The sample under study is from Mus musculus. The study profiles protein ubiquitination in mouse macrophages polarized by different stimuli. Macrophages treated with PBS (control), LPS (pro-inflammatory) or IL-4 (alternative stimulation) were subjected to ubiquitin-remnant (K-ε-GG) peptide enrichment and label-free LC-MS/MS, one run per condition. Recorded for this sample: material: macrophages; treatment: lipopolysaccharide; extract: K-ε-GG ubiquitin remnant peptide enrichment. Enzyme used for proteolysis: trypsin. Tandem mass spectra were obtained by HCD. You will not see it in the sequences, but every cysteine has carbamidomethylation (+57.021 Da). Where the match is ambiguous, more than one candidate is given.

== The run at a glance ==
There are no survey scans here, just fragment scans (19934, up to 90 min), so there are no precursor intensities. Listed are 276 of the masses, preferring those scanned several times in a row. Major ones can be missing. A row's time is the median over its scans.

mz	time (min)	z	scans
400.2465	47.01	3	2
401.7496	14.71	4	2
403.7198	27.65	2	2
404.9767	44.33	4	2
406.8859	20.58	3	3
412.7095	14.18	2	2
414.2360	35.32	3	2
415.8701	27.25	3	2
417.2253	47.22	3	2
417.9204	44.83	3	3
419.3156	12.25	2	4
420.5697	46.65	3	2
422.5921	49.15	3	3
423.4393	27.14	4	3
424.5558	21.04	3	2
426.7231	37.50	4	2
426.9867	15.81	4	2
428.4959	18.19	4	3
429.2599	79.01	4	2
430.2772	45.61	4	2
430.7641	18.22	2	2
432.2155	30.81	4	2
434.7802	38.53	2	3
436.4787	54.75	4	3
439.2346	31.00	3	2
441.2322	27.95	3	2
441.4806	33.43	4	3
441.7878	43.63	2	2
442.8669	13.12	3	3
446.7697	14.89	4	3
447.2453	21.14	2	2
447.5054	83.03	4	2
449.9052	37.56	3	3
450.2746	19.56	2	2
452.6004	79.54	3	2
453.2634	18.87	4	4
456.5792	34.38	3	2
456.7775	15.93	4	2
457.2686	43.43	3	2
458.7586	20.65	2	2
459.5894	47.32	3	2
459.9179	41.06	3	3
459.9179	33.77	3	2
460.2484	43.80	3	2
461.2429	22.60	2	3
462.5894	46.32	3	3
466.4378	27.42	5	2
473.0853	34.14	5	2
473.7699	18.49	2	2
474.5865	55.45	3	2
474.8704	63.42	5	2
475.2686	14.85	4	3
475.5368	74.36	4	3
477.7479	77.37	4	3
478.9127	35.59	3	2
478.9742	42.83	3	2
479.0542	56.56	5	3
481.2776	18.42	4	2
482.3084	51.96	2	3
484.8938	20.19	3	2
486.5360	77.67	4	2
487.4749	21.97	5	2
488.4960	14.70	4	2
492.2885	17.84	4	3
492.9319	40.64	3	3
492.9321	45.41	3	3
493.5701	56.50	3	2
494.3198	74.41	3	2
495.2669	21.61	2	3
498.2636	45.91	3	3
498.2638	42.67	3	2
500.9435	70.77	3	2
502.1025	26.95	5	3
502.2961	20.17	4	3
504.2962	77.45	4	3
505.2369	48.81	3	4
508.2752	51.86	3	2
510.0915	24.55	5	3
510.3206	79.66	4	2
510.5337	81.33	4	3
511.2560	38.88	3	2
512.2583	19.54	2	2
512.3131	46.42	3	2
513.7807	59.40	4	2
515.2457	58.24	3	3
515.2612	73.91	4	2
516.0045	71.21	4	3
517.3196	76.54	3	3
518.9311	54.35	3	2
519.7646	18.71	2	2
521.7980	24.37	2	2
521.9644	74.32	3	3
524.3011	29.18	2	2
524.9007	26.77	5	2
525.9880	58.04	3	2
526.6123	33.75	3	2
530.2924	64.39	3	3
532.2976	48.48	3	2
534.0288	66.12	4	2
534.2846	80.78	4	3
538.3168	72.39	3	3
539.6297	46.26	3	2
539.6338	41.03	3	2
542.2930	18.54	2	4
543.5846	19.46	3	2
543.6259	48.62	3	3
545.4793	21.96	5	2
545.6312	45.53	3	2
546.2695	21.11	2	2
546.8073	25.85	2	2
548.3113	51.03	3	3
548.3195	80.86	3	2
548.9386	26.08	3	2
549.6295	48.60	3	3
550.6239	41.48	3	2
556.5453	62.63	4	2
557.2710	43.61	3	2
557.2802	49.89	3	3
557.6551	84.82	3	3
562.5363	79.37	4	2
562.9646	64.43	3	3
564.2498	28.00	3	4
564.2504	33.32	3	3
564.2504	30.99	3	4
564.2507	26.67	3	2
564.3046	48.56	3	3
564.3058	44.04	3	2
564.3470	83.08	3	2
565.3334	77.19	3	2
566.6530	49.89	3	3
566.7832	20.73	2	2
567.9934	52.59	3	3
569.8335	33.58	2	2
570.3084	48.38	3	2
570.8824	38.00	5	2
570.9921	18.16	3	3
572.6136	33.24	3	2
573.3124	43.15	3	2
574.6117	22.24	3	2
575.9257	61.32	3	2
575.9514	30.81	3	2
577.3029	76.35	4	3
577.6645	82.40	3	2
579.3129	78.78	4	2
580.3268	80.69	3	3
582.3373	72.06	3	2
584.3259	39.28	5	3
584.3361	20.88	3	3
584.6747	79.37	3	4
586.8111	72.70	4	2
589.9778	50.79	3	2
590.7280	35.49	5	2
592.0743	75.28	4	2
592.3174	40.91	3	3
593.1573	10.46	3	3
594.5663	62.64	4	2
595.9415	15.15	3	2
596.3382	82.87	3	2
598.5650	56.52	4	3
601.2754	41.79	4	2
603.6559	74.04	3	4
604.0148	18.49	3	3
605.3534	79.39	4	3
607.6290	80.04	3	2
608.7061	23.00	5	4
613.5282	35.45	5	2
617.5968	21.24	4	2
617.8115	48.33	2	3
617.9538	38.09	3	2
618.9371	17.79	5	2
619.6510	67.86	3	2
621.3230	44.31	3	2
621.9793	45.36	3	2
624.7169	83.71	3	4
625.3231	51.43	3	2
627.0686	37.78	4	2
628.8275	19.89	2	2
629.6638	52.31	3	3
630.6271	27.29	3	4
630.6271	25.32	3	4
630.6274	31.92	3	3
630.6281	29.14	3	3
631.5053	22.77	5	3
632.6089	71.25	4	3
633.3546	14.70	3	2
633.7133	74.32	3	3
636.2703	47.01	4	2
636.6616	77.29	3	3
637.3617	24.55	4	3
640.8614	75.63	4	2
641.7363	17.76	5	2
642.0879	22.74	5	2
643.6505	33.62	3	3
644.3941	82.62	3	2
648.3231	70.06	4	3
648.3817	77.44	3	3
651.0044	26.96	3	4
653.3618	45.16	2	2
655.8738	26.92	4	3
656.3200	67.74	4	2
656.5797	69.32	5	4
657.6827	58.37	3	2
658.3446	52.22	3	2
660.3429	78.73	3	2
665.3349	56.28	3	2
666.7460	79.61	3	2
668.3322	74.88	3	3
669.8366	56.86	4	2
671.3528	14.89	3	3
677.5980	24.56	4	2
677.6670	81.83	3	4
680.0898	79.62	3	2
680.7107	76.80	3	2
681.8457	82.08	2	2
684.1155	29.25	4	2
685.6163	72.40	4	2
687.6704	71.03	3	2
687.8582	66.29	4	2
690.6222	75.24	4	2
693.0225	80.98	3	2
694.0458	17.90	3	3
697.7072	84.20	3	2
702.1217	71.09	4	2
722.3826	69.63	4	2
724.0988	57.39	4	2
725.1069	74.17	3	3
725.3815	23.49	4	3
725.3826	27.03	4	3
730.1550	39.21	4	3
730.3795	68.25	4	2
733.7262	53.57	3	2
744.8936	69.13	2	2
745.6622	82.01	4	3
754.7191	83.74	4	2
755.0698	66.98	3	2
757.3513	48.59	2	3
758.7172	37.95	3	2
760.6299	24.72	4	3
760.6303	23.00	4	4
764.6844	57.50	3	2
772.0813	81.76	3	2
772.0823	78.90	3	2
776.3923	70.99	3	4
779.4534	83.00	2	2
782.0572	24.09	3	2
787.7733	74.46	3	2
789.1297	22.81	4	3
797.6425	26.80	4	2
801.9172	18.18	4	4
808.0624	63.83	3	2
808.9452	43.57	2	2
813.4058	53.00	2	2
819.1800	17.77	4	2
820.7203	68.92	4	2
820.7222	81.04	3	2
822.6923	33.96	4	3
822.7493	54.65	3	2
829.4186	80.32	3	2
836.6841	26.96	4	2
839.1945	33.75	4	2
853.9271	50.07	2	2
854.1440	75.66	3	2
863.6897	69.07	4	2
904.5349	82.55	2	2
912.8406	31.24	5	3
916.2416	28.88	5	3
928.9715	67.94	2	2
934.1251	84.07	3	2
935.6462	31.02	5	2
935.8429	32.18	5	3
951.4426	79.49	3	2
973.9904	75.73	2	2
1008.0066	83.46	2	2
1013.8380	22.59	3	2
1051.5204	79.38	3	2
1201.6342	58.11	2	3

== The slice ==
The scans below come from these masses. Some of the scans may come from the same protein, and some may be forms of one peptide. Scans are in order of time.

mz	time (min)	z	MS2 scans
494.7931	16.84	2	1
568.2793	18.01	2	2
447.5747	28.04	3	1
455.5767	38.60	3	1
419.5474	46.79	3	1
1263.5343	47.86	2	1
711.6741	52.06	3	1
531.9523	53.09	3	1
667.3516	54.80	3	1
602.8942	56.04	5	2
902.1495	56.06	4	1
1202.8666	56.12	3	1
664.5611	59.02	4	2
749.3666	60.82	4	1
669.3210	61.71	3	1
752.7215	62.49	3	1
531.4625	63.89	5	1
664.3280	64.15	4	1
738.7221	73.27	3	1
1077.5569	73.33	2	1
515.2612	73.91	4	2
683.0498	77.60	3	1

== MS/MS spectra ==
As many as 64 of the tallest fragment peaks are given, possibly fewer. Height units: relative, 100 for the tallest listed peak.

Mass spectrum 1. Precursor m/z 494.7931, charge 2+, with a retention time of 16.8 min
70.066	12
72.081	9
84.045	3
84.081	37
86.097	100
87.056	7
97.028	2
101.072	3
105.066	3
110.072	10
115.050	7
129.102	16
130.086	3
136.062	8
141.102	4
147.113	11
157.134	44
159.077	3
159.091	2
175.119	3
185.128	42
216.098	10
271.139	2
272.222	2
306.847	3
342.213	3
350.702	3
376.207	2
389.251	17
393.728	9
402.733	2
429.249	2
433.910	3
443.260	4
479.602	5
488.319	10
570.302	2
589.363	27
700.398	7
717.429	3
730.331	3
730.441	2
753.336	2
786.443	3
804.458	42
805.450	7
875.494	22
Sequence: IASQTVK(gg)K
How sure: very high
Source protein: Proteasome subunit beta type-5 (Psmb5, O55234)
Marked peaks: 86.097 -> imm(L/I), 157.134 -> a2, 804.458 -> y6, 185.128 -> b2, 84.081 -> imm(K-17), 589.363 -> y4, 875.494 -> y7, 389.251 -> y2, 129.102 -> y1-18, 147.113 -> y1, 488.319 -> y3, 216.098 -> internal SQ, 72.081 -> imm(V), 393.728 -> y6-18^2+, 700.398 -> y5-17, 443.260 -> internal TVK(gg), 130.086 -> y1-17, 101.072 -> imm(Q), 350.702 -> y5-17^2+, 84.045 -> imm(Q-17), 717.429 -> y5, 342.213 -> internal VK(gg), 786.443 -> y6-18, 159.077 -> internal AS, 429.249 -> y7-18^2+, 402.733 -> y6^2+

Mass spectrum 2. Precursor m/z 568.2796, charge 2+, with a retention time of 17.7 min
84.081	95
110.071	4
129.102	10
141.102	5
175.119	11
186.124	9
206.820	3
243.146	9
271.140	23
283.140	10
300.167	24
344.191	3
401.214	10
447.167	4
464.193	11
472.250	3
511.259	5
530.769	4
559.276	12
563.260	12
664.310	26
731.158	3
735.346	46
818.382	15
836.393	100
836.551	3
Sequence: GK(gg)TATVCER
How sure: very high
Source protein: Stromal cell-derived factor 2 (Sdf2, Q9DCT5)
Marked peaks: 836.393 -> y7, 735.346 -> y6, 664.310 -> y5, 300.167 -> b2, 818.382 -> y7-18, 559.276 -> prec-18^2+, 563.260 -> y4, 464.193 -> y3, 175.119 -> y1, 283.140 -> b2-17, 401.214 -> b3, 530.769 -> y8-18^2+, 447.167 -> y3-17, 472.250 -> b4, 344.191 -> internal K(gg)T

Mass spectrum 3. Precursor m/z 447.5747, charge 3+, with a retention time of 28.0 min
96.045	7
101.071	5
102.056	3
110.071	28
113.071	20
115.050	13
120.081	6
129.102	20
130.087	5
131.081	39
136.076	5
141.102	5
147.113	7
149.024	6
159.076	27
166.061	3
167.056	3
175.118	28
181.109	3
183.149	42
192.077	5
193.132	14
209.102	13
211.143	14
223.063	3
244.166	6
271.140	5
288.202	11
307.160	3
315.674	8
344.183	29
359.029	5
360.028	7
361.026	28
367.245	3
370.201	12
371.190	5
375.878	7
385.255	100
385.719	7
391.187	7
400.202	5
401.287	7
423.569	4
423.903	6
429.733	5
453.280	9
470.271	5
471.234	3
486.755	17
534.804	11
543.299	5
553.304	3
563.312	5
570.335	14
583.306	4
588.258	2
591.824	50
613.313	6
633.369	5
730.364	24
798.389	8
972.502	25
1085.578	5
Sequence: GTPIK(gg)CGQPIR
How sure: very high
Source protein: Stromal cell-derived factor 2 (Sdf2, Q9DCT5)
Marked peaks: 385.255 -> y3, 591.824 -> y9^2+, 183.149 -> internal PI-28, 131.081 -> a2, 175.118 -> y1, 159.076 -> b2, 972.502 -> y7, 730.364 -> y6, 486.755 -> y7^2+, 570.335 -> y5, 193.132 -> y3^2+, 211.143 -> internal PI, 288.202 -> y2, 453.280 -> internal PIK(gg), 798.389 -> internal PIK(gg)CGQ, 613.313 -> internal PIK(gg)C, 543.299 -> y8^2+, 1085.578 -> y8, 101.071 -> imm(Q), 583.306 -> y9-17^2+, 367.245 -> y3-18, 553.304 -> y5-17, 588.258 -> internal K(gg)CGQ

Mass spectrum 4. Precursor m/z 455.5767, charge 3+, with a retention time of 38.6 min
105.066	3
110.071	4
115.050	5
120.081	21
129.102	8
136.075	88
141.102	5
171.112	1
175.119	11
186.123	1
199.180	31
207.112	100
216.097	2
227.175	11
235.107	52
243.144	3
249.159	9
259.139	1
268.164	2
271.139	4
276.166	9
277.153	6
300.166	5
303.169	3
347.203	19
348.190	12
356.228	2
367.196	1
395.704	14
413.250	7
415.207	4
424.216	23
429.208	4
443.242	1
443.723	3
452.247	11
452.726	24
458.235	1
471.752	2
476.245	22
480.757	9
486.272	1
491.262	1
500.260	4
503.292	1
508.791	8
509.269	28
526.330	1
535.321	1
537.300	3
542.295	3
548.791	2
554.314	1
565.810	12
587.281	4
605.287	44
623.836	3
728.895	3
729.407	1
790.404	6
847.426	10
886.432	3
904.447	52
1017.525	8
Sequence: AYLLGK(gg)EEATR
How sure: very high
Source protein: Sequestosome-1 (Sqstm1, Q64337)
Marked peaks: 207.112 -> a2, 136.075 -> imm(Y), 235.107 -> b2, 904.447 -> y7, 605.287 -> y5, 199.180 -> internal LL-28, 509.269 -> y8^2+, 452.726 -> y7^2+, 424.216 -> y6^2+, 476.245 -> y4, 347.203 -> y3, 565.810 -> y9^2+, 348.190 -> b3, 227.175 -> internal LL, 175.119 -> y1, 847.426 -> y6, 276.166 -> y2, 249.159 -> internal YL-28, 1017.525 -> y8, 413.250 -> internal LGK(gg), 277.153 -> internal YL, 300.166 -> internal GK(gg), 500.260 -> y8-18^2+, 415.207 -> y6-18^2+, 587.281 -> y5-18, 429.208 -> internal GK(gg)E, 443.723 -> y7-18^2+, 886.432 -> y7-18, 542.295 -> internal LGK(gg)E, 526.330 -> internal LLGK(gg), 259.139 -> y2-17, 458.235 -> y4-18, 171.112 -> internal LG

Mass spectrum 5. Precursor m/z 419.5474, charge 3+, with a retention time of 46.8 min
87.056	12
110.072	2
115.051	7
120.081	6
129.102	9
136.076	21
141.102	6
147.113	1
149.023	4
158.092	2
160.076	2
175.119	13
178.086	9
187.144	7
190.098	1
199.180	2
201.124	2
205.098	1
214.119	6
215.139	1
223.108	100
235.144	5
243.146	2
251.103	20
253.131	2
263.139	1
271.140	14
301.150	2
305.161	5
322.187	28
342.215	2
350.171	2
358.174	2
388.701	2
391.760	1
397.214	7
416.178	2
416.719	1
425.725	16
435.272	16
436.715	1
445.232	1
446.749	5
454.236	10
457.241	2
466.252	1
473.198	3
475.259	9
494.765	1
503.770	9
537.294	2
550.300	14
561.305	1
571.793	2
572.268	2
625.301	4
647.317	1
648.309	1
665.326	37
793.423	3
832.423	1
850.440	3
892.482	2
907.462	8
Sequence: SYVK(gg)DDIFR
How sure: very high
Source protein: Sequestosome-1 (Sqstm1, Q64337)
Marked peaks: 223.108 -> a2, 665.326 -> y5, 322.187 -> y2, 136.076 -> imm(Y), 251.103 -> b2, 435.272 -> y3, 550.300 -> y4, 175.119 -> y1, 454.236 -> y6^2+, 503.770 -> y7^2+, 907.462 -> y6, 120.081 -> imm(F), 305.161 -> y2-17, 235.144 -> internal YV-28, 473.198 -> internal K(gg)DD, 342.215 -> internal VK(gg), 572.268 -> internal VK(gg)DD, 158.092 -> y1-17, 350.171 -> b3, 457.241 -> internal VK(gg)D, 358.174 -> internal K(gg)D, 494.765 -> y7-18^2+, 263.139 -> internal YV, 445.232 -> y6-18^2+, 647.317 -> y5-18

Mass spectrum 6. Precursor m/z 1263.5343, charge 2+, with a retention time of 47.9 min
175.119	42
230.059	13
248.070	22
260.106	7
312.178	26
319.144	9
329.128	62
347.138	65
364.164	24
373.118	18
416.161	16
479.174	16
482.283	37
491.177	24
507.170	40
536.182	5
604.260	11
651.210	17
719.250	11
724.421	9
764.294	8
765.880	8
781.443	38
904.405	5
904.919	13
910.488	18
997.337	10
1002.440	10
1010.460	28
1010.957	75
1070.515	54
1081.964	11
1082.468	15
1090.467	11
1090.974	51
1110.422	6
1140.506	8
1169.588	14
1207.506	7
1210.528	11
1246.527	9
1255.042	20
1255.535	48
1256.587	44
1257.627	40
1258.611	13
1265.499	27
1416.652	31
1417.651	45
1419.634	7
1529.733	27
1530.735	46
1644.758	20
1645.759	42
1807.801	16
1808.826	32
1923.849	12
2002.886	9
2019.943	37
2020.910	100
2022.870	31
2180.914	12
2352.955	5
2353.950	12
Sequence: CSVCPDYDLCSVCEGK(gg)GLHR
How sure: very high
Source protein: Sequestosome-1 (Sqstm1, Q64337)
Marked peaks: 347.138 -> b3, 329.128 -> b3-18, 1070.515 -> y8, 1530.735 -> y12 M+1, 1417.651 -> y11 M+1, 175.119 -> y1, 507.170 -> b4, 781.443 -> y6, 482.283 -> y4, 1416.652 -> y11, 1010.460 -> y16^2+, 1529.733 -> y12, 312.178 -> y2, 491.177 -> internal PDYD, 248.070 -> b2, 1644.758 -> y13, 373.118 -> internal CPD, 910.488 -> y7, 479.174 -> a4, 1082.468 -> y17-17^2+ M+1, 1169.588 -> y9, 230.059 -> b2-18, 1090.467 -> y17^2+, 1081.964 -> y17-17^2+, 604.260 -> internal PDYDL, 719.250 -> b6, 997.337 -> b8, 724.421 -> y5, 319.144 -> a3, 2002.886 -> y16-17, 764.294 -> internal PDYDLC, 260.106 -> internal VC, 1110.422 -> b9, 536.182 -> internal CPDY

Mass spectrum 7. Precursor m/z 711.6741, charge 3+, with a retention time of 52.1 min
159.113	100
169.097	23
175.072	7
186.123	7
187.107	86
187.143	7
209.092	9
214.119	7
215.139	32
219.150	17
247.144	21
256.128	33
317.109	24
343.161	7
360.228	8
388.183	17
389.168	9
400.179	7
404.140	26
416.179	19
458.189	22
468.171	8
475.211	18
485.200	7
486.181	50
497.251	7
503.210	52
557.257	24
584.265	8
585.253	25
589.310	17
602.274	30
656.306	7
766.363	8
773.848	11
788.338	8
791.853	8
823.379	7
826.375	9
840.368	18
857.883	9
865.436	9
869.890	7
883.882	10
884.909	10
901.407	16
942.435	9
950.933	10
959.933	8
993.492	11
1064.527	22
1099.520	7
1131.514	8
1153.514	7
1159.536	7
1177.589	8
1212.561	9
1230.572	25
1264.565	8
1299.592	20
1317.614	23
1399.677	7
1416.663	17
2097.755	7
Sequence: VSSDNVADLHDK(gg)YSSVSVP
How sure: high
Source protein: Proteasome subunit beta type-5 (Psmb5, O55234)
Marked peaks: 159.113 -> a2, 187.107 -> b2, 503.210 -> b5, 486.181 -> b5-17, 256.128 -> b3-18, 215.139 -> y2, 602.274 -> b6, 404.140 -> internal SSDN, 585.253 -> b6-17, 317.109 -> internal SDN, 169.097 -> b2-18, 416.179 -> internal SDNV, 475.211 -> a5, 950.933 -> b17-18^2+, 857.883 -> b15-18^2+, 389.168 -> b4, 766.363 -> y13^2+, 584.265 -> b6-18, 959.933 -> b17^2+, 788.338 -> b8, 485.200 -> b5-18, 175.072 -> internal SS, 1153.514 -> b11, 186.123 -> internal NV-28, 823.379 -> b14^2+, 214.119 -> internal NV, 400.179 -> internal DNVA

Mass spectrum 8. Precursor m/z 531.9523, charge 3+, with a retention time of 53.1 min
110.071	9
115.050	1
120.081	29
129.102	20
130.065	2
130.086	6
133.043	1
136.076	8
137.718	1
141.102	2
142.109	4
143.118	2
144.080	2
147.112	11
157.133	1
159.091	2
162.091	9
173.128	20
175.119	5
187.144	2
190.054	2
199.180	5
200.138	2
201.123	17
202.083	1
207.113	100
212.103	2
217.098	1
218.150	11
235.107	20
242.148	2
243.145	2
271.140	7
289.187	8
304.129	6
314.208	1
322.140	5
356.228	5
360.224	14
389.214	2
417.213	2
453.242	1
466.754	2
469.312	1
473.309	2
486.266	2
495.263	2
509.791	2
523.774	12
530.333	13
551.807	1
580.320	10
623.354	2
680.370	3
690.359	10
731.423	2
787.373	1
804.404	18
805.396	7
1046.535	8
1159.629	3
Sequence: SFSLLK(gg)NCGIAAAK
How sure: very high
Source protein: Serine/threonine-protein phosphatase 6 regulatory ankyrin repeat subunit C (Ankrd52, Q8BTI7)
Marked peaks: 207.113 -> a2, 120.081 -> imm(F), 235.107 -> b2, 129.102 -> y1-18, 804.404 -> y8, 201.123 -> y2-17, 360.224 -> y4, 530.333 -> y6, 523.774 -> y9^2+, 147.112 -> y1, 218.150 -> y2, 690.359 -> y7, 580.320 -> y10^2+, 1046.535 -> y9, 289.187 -> y3, 130.086 -> y1-17, 304.129 -> b3-18, 322.140 -> b3, 356.228 -> internal LK(gg), 1159.629 -> y10, 680.370 -> y12^2+, 417.213 -> b4-18, 473.309 -> y5, 200.138 -> y2-18, 242.148 -> internal GIA, 469.312 -> internal LLK(gg), 314.208 -> internal SLL, 133.043 -> imm(C(cam)), 787.373 -> y8-17, 217.098 -> b2-18

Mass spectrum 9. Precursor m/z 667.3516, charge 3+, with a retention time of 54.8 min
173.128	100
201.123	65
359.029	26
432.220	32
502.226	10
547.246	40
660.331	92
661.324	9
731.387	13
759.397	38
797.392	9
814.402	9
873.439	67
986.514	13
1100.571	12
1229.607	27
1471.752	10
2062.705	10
Sequence: SLLSQK(gg)ENINVLDQER
How sure: very high
Source protein: Serine/threonine-protein phosphatase 6 regulatory ankyrin repeat subunit C (Ankrd52, Q8BTI7)
Marked peaks: 173.128 -> a2, 660.331 -> y5, 873.439 -> y7, 201.123 -> b2, 547.246 -> y4, 759.397 -> y6, 432.220 -> y3, 1229.607 -> y10, 986.514 -> y8, 1100.571 -> y9, 1471.752 -> y11

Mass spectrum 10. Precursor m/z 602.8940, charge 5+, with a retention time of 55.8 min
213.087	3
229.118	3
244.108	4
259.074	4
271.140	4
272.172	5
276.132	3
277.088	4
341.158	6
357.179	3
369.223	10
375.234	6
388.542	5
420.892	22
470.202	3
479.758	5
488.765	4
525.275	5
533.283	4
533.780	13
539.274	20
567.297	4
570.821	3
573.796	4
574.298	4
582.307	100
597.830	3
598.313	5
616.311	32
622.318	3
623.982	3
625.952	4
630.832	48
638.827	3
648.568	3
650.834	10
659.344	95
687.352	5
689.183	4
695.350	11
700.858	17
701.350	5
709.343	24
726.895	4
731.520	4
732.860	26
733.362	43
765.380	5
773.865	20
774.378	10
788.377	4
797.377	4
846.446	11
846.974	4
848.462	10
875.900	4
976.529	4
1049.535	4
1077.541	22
Sequence: LK(gg)HGHFGWPGWEM(ox)GPPGNWSPRPPR
How sure: high
Source protein: Sequestosome-1 (Sqstm1, Q64337)
Marked peaks: 582.307 -> y10^2+, 659.344 -> y12^2+, 630.832 -> y11^2+, 733.362 -> y13^2+ M+1, 616.311 -> b10^2+, 732.860 -> y13^2+, 709.343 -> b11^2+, 420.892 -> y11^3+, 1077.541 -> b8, 539.274 -> b8^2+, 773.865 -> b12^2+, 700.858 -> y13-64^2+, 533.780 -> y9^2+, 369.223 -> y3, 650.834 -> y12-17^2+, 341.158 -> internal GWP, 525.275 -> y9-17^2+, 765.380 -> y14-64^2+, 272.172 -> y2, 388.542 -> y10^3+, 533.283 -> b4-17, 1049.535 -> y9-17, 797.377 -> y14^2+, 574.298 -> y10-17^2+ M+1, 573.796 -> y10-17^2+, 244.108 -> internal GW, 875.900 -> b14^2+, 788.377 -> y14-18^2+, 470.202 -> internal PGWE, 622.318 -> y11-17^2+

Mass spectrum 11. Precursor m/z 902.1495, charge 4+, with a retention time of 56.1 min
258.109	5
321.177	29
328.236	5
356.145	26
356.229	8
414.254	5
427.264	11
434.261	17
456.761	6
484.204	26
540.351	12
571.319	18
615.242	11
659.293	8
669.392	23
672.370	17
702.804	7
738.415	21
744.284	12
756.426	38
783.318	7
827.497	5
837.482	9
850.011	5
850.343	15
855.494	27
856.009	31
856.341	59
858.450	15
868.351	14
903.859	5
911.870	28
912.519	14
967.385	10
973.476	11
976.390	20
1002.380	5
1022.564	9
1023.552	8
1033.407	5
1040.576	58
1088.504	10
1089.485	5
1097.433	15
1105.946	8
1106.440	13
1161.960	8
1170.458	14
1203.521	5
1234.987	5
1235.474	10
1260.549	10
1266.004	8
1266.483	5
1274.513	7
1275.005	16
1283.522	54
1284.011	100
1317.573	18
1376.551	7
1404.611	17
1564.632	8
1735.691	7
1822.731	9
Sequence: K(gg)IALESVGQPEEQMESGNCSGGDDDWTHLSSK
How sure: very high
Source protein: Sequestosome-1 (Sqstm1, Q64337)
Marked peaks: 856.341 -> y23^3+ M+1, 1040.576 -> b9, 1283.522 -> y23^2+, 756.426 -> b6, 856.009 -> y23^3+, 321.177 -> y3, 911.870 -> y17^2+, 855.494 -> b7, 356.145 -> internal PEE, 484.204 -> internal QPEE, 669.392 -> b5, 738.415 -> b6-18, 976.390 -> y18^2+, 1317.573 -> y12, 571.319 -> y5, 672.370 -> y6, 1404.611 -> y13, 434.261 -> y4, 1275.005 -> y23-17^2+, 1097.433 -> y20-17^2+, 858.450 -> y7, 868.351 -> y16^2+, 1170.458 -> y21^2+, 912.519 -> b8, 1106.440 -> y20^2+ M+1, 540.351 -> b4, 744.284 -> internal PEEQME, 427.264 -> b3, 615.242 -> internal PEEQM, 973.476 -> y8, 1088.504 -> y9, 967.385 -> y18-18^2+, 1260.549 -> y11, 1022.564 -> b9-18, 1822.731 -> y17, 837.482 -> b7-18, 356.229 -> b2, 1105.946 -> y20^2+, 659.293 -> y12^2+, 1161.960 -> y21-17^2+, 1564.632 -> y14, 1023.552 -> b9-17, 702.804 -> y13^2+, 1735.691 -> y16, 1274.513 -> y23-18^2+, 456.761 -> b8^2+, 328.236 -> a2, 1033.407 -> y19-17^2+, 827.497 -> a7, 258.109 -> internal EQ, 1203.521 -> y10, 1234.987 -> y22^2+

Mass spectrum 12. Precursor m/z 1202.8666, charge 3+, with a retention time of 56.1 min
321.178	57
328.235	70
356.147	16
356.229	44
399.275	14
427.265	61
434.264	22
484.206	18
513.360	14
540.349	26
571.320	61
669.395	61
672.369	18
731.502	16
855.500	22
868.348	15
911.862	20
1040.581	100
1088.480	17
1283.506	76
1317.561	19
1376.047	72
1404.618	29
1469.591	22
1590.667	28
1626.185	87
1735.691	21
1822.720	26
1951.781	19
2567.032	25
Sequence: K(gg)IALESVGQPEEQMESGNCSGGDDDWTHLSSK as its M+1 isotope
How sure: very high
Source protein: Sequestosome-1 (Sqstm1, Q64337)
Marked peaks: 1040.581 -> b9, 1283.506 -> y23^2+, 1376.047 -> y25^2+, 328.235 -> a2, 669.395 -> b5, 571.320 -> y5, 427.265 -> b3, 321.178 -> y3, 356.229 -> b2, 1404.618 -> y13, 1822.720 -> y17, 540.349 -> b4, 855.500 -> b7, 434.264 -> y4, 1735.691 -> y16, 911.862 -> y17^2+, 1317.561 -> y12, 1951.781 -> y18, 672.369 -> y6, 484.206 -> internal QPEE, 1088.480 -> y9, 356.147 -> internal PEE, 868.348 -> y16^2+, 399.275 -> a3

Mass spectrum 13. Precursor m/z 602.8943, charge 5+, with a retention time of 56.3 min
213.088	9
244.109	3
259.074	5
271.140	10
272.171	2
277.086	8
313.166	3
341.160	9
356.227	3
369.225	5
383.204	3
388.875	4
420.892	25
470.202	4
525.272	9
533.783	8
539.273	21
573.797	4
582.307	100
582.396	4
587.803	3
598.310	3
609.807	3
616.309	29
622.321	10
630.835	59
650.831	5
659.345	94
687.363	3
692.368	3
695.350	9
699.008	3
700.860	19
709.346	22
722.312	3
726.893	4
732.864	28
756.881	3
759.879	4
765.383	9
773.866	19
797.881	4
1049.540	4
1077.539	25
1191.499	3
The same precursor as scan 10 and at about the same time. Recurring here: that scan's y2, y3, y9^2+, y10^2+, y11^2+, y11^3+, y12^2+ and y13^2+.
Sequence: LK(gg)HGHFGWPGWEM(ox)GPPGNWSPRPPR
How sure: very high
Source protein: Sequestosome-1 (Sqstm1, Q64337)
Marked peaks: 582.307 -> y10^2+, 659.345 -> y12^2+, 630.835 -> y11^2+, 616.309 -> b10^2+, 732.864 -> y13^2+, 420.892 -> y11^3+, 1077.539 -> b8, 709.346 -> b11^2+, 539.273 -> b8^2+, 700.860 -> y13-64^2+, 773.866 -> b12^2+, 622.321 -> y11-17^2+, 341.160 -> internal GWP, 525.272 -> y9-17^2+, 533.783 -> y9^2+, 277.086 -> internal EM(ox), 369.225 -> y3, 259.074 -> internal EM(ox)-18, 650.831 -> y12-17^2+, 470.202 -> internal PGWE, 573.797 -> y10-17^2+, 1049.540 -> y9-17, 687.363 -> b5, 587.803 -> b9^2+, 356.227 -> b2, 244.109 -> internal GW, 272.171 -> y2

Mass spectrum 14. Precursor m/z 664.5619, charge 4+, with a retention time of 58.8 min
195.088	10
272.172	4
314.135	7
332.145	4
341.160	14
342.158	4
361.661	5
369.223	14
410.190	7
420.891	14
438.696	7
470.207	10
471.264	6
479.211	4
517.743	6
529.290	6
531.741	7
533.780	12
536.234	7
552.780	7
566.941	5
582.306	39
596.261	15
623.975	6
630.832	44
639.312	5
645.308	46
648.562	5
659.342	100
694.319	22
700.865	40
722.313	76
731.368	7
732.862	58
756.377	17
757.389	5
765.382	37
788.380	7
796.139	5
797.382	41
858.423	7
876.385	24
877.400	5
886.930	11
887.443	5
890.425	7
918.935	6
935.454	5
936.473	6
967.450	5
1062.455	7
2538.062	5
Relative to scan 10, this peptide measures about 355.22 Da lighter. The peaks in common include scan 10's y3, y9^2+, y10^2+, y11^2+, y11^3+, y12^2+, y13^2+ and y14^2+. Moved by the same mass, divided by the ion's charge: that scan's b8 to 722.313 (b6 here), b8^2+ to 361.661 (b6^2+ here), b10^2+ to 438.696 (b8^2+ here), b11^2+ to 531.741 (b9^2+ here), b12^2+ to 596.261 (b10^2+ here).
Sequence: HGHFGWPGWEM(ox)GPPGNWSPRPPR
How sure: very high
Source protein: Sequestosome-1 (Sqstm1, Q64337)
Marked peaks: 659.342 -> y12^2+, 722.313 -> b6, 732.862 -> y13^2+, 645.308 -> y17^3+, 630.832 -> y11^2+, 797.382 -> y14^2+, 700.865 -> y13-64^2+, 582.306 -> y10^2+, 765.382 -> y14-64^2+, 876.385 -> b8, 694.319 -> a6, 596.261 -> b10^2+, 369.223 -> y3, 420.891 -> y11^3+, 341.160 -> internal GWP, 533.780 -> y9^2+, 886.930 -> y16-64^2+, 195.088 -> b2, 858.423 -> y15-64^2+, 788.380 -> y14-18^2+, 314.135 -> b3-18, 536.234 -> b5, 1062.455 -> b9, 890.425 -> y15^2+, 410.190 -> b7^2+, 531.741 -> b9^2+, 438.696 -> b8^2+, 918.935 -> y16^2+, 967.450 -> y17^2+, 361.661 -> b6^2+, 935.454 -> y17-64^2+, 648.562 -> prec-64^4+, 479.211 -> b4, 342.158 -> internal GHF, 272.172 -> y2, 332.145 -> b3

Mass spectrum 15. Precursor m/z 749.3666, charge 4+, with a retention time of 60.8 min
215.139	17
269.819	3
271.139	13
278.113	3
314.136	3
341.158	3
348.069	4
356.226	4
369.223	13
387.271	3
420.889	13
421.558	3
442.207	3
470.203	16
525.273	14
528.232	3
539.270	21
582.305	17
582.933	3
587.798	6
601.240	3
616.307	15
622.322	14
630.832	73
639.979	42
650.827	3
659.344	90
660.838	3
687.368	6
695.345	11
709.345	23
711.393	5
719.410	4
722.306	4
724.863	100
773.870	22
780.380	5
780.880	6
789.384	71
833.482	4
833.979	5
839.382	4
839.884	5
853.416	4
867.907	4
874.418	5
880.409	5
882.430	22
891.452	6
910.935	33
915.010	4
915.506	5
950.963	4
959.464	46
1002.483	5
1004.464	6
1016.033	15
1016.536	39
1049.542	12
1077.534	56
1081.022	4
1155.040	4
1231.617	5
Against scan 10, the neutral mass is about 16.00 Da lighter. Shared peaks include scan 10's b10^2+, b11^2+, b12^2+, y3, y10^2+, y11^2+, y11^3+ and y12^2+. Shifted by that mass, divided by the ion's charge: that scan's b14^2+ to 867.907, y13^2+ to 724.863, y14^2+ to 789.384.
Sequence: LK(gg)HGHFGWPGWEMGPPGNWSPRPPR
How sure: very high
Source protein: Sequestosome-1 (Sqstm1, Q64337)
Marked peaks: 724.863 -> y13^2+, 659.344 -> y12^2+, 630.832 -> y11^2+, 789.384 -> y14^2+, 1077.534 -> b8, 959.464 -> y17^2+, 639.979 -> y17^3+, 910.935 -> y16^2+, 709.345 -> b11^2+, 773.870 -> b12^2+, 882.430 -> y15^2+, 539.270 -> b8^2+, 582.305 -> y10^2+, 470.203 -> internal PGWE, 616.307 -> b10^2+, 622.322 -> y11-17^2+, 525.273 -> y9-17^2+, 369.223 -> y3, 420.889 -> y11^3+, 1049.542 -> y9-17, 780.880 -> y14-17^2+, 587.798 -> b9^2+, 687.368 -> b5, 891.452 -> b7, 839.884 -> b13^2+ M+1, 780.380 -> y14-18^2+, 1231.617 -> b10, 874.418 -> b7-17, 880.409 -> y23^3+, 950.963 -> y17-17^2+, 867.907 -> b14^2+, 356.226 -> b2, 1081.022 -> y19^2+, 839.382 -> b13^2+, 601.240 -> internal PGWEM, 650.827 -> y12-17^2+, 528.232 -> internal HFGW, 341.158 -> internal GWP

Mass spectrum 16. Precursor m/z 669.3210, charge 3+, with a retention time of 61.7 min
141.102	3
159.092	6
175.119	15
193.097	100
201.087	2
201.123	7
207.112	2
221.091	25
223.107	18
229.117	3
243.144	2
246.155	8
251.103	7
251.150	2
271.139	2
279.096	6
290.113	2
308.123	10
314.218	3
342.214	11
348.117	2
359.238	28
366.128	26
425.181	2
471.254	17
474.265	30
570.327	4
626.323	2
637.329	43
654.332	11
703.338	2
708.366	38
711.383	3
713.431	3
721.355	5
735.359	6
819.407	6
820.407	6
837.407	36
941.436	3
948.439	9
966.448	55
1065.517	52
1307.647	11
Sequence: GYSYDLK(gg)VEEAYDLAR
How sure: very high
Source protein: Proteasome subunit beta type-5 (Psmb5, O55234)
Marked peaks: 193.097 -> a2, 966.448 -> y8, 1065.517 -> y9, 637.329 -> y5, 708.366 -> y6, 837.407 -> y7, 474.265 -> y4, 359.238 -> y3, 366.128 -> internal SYD, 221.091 -> b2, 223.107 -> internal YS-28, 471.254 -> internal DLK(gg), 175.119 -> y1, 654.332 -> y10^2+, 342.214 -> y3-17, 1307.647 -> y10, 308.123 -> b3, 948.439 -> y8-18, 246.155 -> y2, 201.123 -> internal DL-28, 251.103 -> internal YS, 279.096 -> internal YD, 570.327 -> internal DLK(gg)V, 229.117 -> internal DL, 941.436 -> b7, 348.117 -> internal SYD-18, 290.113 -> b3-18, 201.087 -> internal EA

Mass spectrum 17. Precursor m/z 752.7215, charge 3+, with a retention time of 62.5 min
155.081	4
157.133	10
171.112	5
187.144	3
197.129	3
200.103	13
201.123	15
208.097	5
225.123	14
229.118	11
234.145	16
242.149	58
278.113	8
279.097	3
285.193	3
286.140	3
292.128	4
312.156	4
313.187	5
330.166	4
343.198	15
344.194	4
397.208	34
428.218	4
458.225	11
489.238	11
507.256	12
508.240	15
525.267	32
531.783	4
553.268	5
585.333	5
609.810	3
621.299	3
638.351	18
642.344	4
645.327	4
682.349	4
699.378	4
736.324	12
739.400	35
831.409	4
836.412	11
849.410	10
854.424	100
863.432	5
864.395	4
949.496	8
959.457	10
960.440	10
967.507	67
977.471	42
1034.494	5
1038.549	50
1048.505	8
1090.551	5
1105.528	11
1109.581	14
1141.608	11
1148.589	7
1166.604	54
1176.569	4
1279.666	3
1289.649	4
Sequence: LQTK(gg)NYDIGAALDTIQYSK
How sure: very high
Source protein: Sequestosome-1 (Sqstm1, Q64337)
Marked peaks: 854.424 -> y7, 967.507 -> y8, 242.149 -> b2, 1166.604 -> y11, 1038.549 -> y9, 977.471 -> b7, 739.400 -> y6, 397.208 -> y3, 525.267 -> y4, 638.351 -> y5, 234.145 -> y2, 343.198 -> b3, 201.123 -> internal DI-28, 508.240 -> y4-17, 225.123 -> b2-17, 1109.581 -> y10, 200.103 -> internal GAA, 507.256 -> y4-18, 458.225 -> internal DTIQ, 229.118 -> internal DI, 836.412 -> y15^2+, 489.238 -> b7^2+, 960.440 -> b7-17, 959.457 -> b7-18, 949.496 -> y8-18, 278.113 -> internal NY, 1148.589 -> y11-18, 1090.551 -> b8, 585.333 -> b4, 171.112 -> internal IG, 313.187 -> internal IGAA, 344.194 -> internal TK(gg), 1289.649 -> b11, 699.378 -> b5, 312.156 -> internal LDT-18, 330.166 -> internal LDT, 645.327 -> b11^2+, 292.128 -> internal QY, 682.349 -> b5-17, 621.299 -> internal TK(gg)NY, 609.810 -> b10^2+, 286.140 -> internal DIG, 279.097 -> internal YD

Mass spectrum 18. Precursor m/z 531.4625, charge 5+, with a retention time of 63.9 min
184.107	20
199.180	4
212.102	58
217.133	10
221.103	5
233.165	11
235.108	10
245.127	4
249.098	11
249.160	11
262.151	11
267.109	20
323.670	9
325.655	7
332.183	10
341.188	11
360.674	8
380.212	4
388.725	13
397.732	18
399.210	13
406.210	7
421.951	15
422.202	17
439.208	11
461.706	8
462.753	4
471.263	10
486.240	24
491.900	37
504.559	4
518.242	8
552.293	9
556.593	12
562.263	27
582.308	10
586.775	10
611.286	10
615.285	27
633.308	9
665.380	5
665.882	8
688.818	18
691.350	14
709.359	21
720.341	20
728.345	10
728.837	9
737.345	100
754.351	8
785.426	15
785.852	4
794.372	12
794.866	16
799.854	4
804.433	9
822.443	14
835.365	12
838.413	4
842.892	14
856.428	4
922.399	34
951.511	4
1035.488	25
Sequence: EHSK(gg)LIFPNPFGHLSDSFSHSR
How sure: very high
Source protein: Sequestosome-1 (Sqstm1, Q64337)
Marked peaks: 737.345 -> y13^2+, 212.102 -> internal PN, 491.900 -> y13^3+, 922.399 -> y8, 615.285 -> y11^2+, 562.263 -> y15^3+, 1035.488 -> y9, 486.240 -> y4, 709.359 -> b5, 720.341 -> y6, 267.109 -> b2, 184.107 -> internal PN-28, 688.818 -> y12^2+, 822.443 -> b6, 691.350 -> b5-18, 842.892 -> y15^2+, 399.210 -> y3, 835.365 -> y7, 794.372 -> y14^2+, 439.208 -> internal PFGH, 249.098 -> b2-18, 262.151 -> y2, 611.286 -> y16^3+, 235.108 -> y4-17^2+, 586.775 -> y10^2+, 728.345 -> y13-18^2+, 804.433 -> b6-18, 633.308 -> y5, 728.837 -> y13-17^2+, 552.293 -> internal PFGHL, 461.706 -> y8^2+, 518.242 -> y9^2+, 360.674 -> y6^2+, 785.852 -> y14-17^2+, 245.127 -> y2-17, 951.511 -> b7-18

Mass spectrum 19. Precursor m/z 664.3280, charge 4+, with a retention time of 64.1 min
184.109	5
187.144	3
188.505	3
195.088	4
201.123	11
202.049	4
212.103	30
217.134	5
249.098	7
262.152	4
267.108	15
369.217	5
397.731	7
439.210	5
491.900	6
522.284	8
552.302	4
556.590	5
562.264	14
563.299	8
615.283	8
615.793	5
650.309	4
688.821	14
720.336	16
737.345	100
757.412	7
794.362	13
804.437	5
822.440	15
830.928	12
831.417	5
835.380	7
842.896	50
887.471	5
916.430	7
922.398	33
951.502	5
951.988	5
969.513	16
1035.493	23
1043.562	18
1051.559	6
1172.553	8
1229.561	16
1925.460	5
Sequence: EHSK(gg)LIFPNPFGHLSDSFSHSR as its M+1 isotope
How sure: very high
Source protein: Sequestosome-1 (Sqstm1, Q64337)
Marked peaks: 737.345 -> y13^2+, 842.896 -> y15^2+, 922.398 -> y8, 212.103 -> internal PN, 1035.493 -> y9, 1229.561 -> y11, 720.336 -> y6, 969.513 -> b7, 267.108 -> b2, 822.440 -> b6, 562.264 -> y15^3+, 688.821 -> y12^2+, 794.362 -> y14^2+, 201.123 -> internal LS, 615.283 -> y11^2+, 1172.553 -> y10, 249.098 -> b2-18, 916.430 -> y16^2+, 835.380 -> y7, 491.900 -> y13^3+, 439.210 -> internal PFGH, 184.109 -> internal PN-28, 804.437 -> b6-18, 951.502 -> b7-18, 195.088 -> internal GH, 262.152 -> y2

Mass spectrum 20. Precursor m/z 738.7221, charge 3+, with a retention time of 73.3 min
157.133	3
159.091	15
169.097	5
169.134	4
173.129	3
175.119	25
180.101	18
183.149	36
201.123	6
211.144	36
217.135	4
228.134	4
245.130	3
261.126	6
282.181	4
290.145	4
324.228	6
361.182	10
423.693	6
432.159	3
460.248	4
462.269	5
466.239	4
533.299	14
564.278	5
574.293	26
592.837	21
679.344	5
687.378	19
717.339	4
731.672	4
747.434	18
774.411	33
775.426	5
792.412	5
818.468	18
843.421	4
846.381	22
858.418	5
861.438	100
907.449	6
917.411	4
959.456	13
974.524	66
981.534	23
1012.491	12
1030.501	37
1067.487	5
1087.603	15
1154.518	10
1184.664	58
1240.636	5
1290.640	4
Sequence: ATK(gg)CAEALAPLLSSLNVADR
How sure: very high
Source protein: Serine/threonine-protein phosphatase 6 regulatory ankyrin repeat subunit C (Ankrd52, Q8BTI7)
Marked peaks: 861.438 -> y8, 974.524 -> y9, 1184.664 -> y11, 1030.501 -> b9, 183.149 -> internal PL-28, 211.144 -> internal PL, 774.411 -> y7, 574.293 -> y5, 175.119 -> y1, 846.381 -> b7, 592.837 -> y11^2+, 687.378 -> y6, 1087.603 -> y10, 959.456 -> b8, 1012.491 -> b9-18, 361.182 -> y3, 423.693 -> b7^2+, 324.228 -> internal PLL, 201.123 -> internal LS, 1240.636 -> b11, 169.097 -> internal AP, 564.278 -> b10^2+, 843.421 -> y8-18, 228.134 -> internal LN, 282.181 -> internal LAP, 290.145 -> y2, 460.248 -> y4, 173.129 -> internal LS-28

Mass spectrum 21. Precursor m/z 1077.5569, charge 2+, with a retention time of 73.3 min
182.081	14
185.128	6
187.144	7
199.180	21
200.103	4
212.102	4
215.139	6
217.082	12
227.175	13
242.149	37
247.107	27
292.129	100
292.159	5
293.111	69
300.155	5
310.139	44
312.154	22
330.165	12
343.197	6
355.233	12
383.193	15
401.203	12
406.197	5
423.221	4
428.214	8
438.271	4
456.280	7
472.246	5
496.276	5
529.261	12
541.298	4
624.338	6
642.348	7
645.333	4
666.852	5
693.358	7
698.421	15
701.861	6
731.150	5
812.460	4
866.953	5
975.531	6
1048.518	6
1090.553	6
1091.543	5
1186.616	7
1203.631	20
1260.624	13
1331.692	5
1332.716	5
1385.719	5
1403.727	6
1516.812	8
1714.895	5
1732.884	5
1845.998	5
Sequence: LLQTK(gg)NYDIGAALDTIQY
How sure: very high
Source protein: Sequestosome-1 (Sqstm1, Q64337)
Marked peaks: 292.129 -> y2-18, 293.111 -> y2-17, 310.139 -> y2, 242.149 -> internal LQ, 312.154 -> internal LDT-18, 199.180 -> a2, 1203.631 -> b9, 698.421 -> b5, 182.081 -> y1, 227.175 -> b2, 217.082 -> internal DT, 330.165 -> internal LDT, 355.233 -> b3, 401.203 -> internal ALDT, 1186.616 -> b9-17, 187.144 -> internal TI-28, 456.280 -> b4, 693.358 -> b12-17^2+, 975.531 -> b7, 701.861 -> b12^2+, 1090.553 -> b8, 343.197 -> internal LQT, 185.128 -> internal AL, 215.139 -> internal TI, 1331.692 -> b11, 300.155 -> internal ALD, 406.197 -> y3-17, 472.246 -> internal QTK(gg), 438.271 -> b4-18, 812.460 -> b6, 423.221 -> y3, 200.103 -> internal GAA

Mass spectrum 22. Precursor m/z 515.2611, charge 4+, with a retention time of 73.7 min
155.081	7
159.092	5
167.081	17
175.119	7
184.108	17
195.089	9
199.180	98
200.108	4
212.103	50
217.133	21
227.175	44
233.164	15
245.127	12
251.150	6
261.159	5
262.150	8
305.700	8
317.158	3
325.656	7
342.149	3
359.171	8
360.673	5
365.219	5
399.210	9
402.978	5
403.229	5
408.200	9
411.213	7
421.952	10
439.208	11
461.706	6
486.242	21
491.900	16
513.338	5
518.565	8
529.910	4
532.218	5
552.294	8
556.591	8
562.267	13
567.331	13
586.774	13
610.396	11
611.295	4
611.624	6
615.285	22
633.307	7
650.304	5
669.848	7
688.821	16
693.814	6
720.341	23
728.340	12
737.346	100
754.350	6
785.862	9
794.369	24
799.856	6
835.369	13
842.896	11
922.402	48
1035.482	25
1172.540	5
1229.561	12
Relative to scan 18, this peptide measures about 595.26 Da lighter. Shared peaks include that scan's y11^2+, y12^2+, y13^2+, y13^3+, y14^2+, y15^2+, y15^3+ and y16^3+. Moved by the same mass: scan 18's b6 to 227.175 (b2 here).
Sequence: LIFPNPFGHLSDSFSHSR
How sure: very high
Source protein: Sequestosome-1 (Sqstm1, Q64337)
Marked peaks: 737.346 -> y13^2+, 199.180 -> a2, 212.103 -> internal PN, 922.402 -> y8, 227.175 -> b2, 1035.482 -> y9, 794.369 -> y14^2+, 720.341 -> y6, 615.285 -> y11^2+, 486.242 -> y4, 184.108 -> internal PN-28, 688.821 -> y12^2+, 491.900 -> y13^3+, 233.164 -> internal IF-28, 562.267 -> y15^3+, 835.369 -> y7, 567.331 -> b5-18, 586.774 -> y10^2+, 245.127 -> y2-17, 1229.561 -> y11, 728.340 -> y13-18^2+, 842.896 -> y15^2+, 439.208 -> internal PFGH, 421.952 -> y15^4+, 399.210 -> y3, 195.089 -> internal GH, 785.862 -> y14-17^2+, 552.294 -> internal PFGHL, 359.171 -> internal FPN, 262.150 -> y2, 633.307 -> y5, 669.848 -> b12^2+, 175.119 -> y1, 251.150 -> internal HL, 461.706 -> y8^2+, 611.624 -> y16^3+ M+1, 650.304 -> internal PNPFGH, 1172.540 -> y10, 360.673 -> y6^2+, 261.159 -> internal IF, 611.295 -> y16^3+, 200.108 -> y3^2+, 529.910 -> y14^3+, 317.158 -> y5^2+

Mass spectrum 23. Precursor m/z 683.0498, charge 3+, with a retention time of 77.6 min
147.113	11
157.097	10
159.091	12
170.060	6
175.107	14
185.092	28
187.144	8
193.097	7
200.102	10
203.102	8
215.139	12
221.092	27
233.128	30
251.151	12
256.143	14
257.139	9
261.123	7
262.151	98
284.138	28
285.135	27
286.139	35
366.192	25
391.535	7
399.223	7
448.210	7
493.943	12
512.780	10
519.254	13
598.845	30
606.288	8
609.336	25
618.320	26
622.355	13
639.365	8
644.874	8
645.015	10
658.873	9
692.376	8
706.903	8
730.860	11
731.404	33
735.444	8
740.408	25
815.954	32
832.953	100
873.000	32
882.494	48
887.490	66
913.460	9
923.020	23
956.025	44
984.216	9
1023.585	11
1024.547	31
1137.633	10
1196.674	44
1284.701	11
Sequence: TTTLAFKFLHGVIVAADSR
How sure: very high
Source protein: Proteasome subunit beta type-5 (Psmb5, O55234)
Marked peaks: 262.151 -> y2, 887.490 -> y9, 286.139 -> b3-18, 731.404 -> y7, 815.954 -> y15^2+, 1024.547 -> y10, 185.092 -> b2-18, 618.320 -> y6, 609.336 -> b11^2+, 923.020 -> y17^2+, 175.107 -> a2, 519.254 -> y5, 215.139 -> internal TL, 251.151 -> internal LH, 1023.585 -> b9, 1284.701 -> y12, 512.780 -> y10^2+, 157.097 -> internal GV, 1137.633 -> y11, 658.873 -> b12^2+, 203.102 -> b2, 706.903 -> y13^2+, 187.144 -> internal TL-28, 399.223 -> b4-18, 448.210 -> y4

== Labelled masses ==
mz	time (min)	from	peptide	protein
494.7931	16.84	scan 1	IASQTVK(gg)K	Psmb5
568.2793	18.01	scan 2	GK(gg)TATVCER	Sdf2
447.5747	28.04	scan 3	GTPIK(gg)CGQPIR	Sdf2
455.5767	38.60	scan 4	AYLLGK(gg)EEATR	Sqstm1
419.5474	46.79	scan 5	SYVK(gg)DDIFR	Sqstm1
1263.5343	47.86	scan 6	CSVCPDYDLCSVCEGK(gg)GLHR	Sqstm1
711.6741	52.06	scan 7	VSSDNVADLHDK(gg)YSSVSVP	Psmb5
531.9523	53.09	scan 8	SFSLLK(gg)NCGIAAAK	Ankrd52
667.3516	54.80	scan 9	SLLSQK(gg)ENINVLDQER	Ankrd52
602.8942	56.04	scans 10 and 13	LK(gg)HGHFGWPGWEM(ox)GPPGNWSPRPPR	Sqstm1
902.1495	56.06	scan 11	K(gg)IALESVGQPEEQMESGNCSGGDDDWTHLSSK	Sqstm1
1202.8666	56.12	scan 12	K(gg)IALESVGQPEEQMESGNCSGGDDDWTHLSSK as its M+1 isotope	Sqstm1
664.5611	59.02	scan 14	HGHFGWPGWEM(ox)GPPGNWSPRPPR	Sqstm1
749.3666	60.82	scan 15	LK(gg)HGHFGWPGWEMGPPGNWSPRPPR	Sqstm1
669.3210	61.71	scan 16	GYSYDLK(gg)VEEAYDLAR	Psmb5
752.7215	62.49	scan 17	LQTK(gg)NYDIGAALDTIQYSK	Sqstm1
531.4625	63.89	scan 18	EHSK(gg)LIFPNPFGHLSDSFSHSR	Sqstm1
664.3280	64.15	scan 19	EHSK(gg)LIFPNPFGHLSDSFSHSR as its M+1 isotope	Sqstm1
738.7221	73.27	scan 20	ATK(gg)CAEALAPLLSSLNVADR	Ankrd52
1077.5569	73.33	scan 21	LLQTK(gg)NYDIGAALDTIQY	Sqstm1
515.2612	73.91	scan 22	LIFPNPFGHLSDSFSHSR	Sqstm1
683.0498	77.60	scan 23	TTTLAFKFLHGVIVAADSR	Psmb5

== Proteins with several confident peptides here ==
- Scans 1, 7, 16 and 23: 4 peptides of Proteasome subunit beta type-5 (Psmb5, O55234). These scans cover residues 60-78, 85-92, 201-216 and 246-264 of its 264 residues.
- Scans 2 and 3: 2 peptides of Stromal cell-derived factor 2 (Sdf2, Q9DCT5). These scans cover residues 74-93 of its 211 residues.
- Scans 4, 5, 6, 10, 11, 12, 13, 14, 15, 17, 18, 19, 21 and 22: 10 peptides of Sequestosome-1 (Sqstm1, Q64337). These scans cover residues 8-18, 88-96, 142-183, 188-212, 315-346 and 418-437 of its 442 residues.
- Scans 8, 9 and 20: 3 peptides of Serine/threonine-protein phosphatase 6 regulatory ankyrin repeat subunit C (Ankrd52, Q8BTI7). These scans cover residues 26-41, 119-138 and 1031-1044 of its 1076 residues.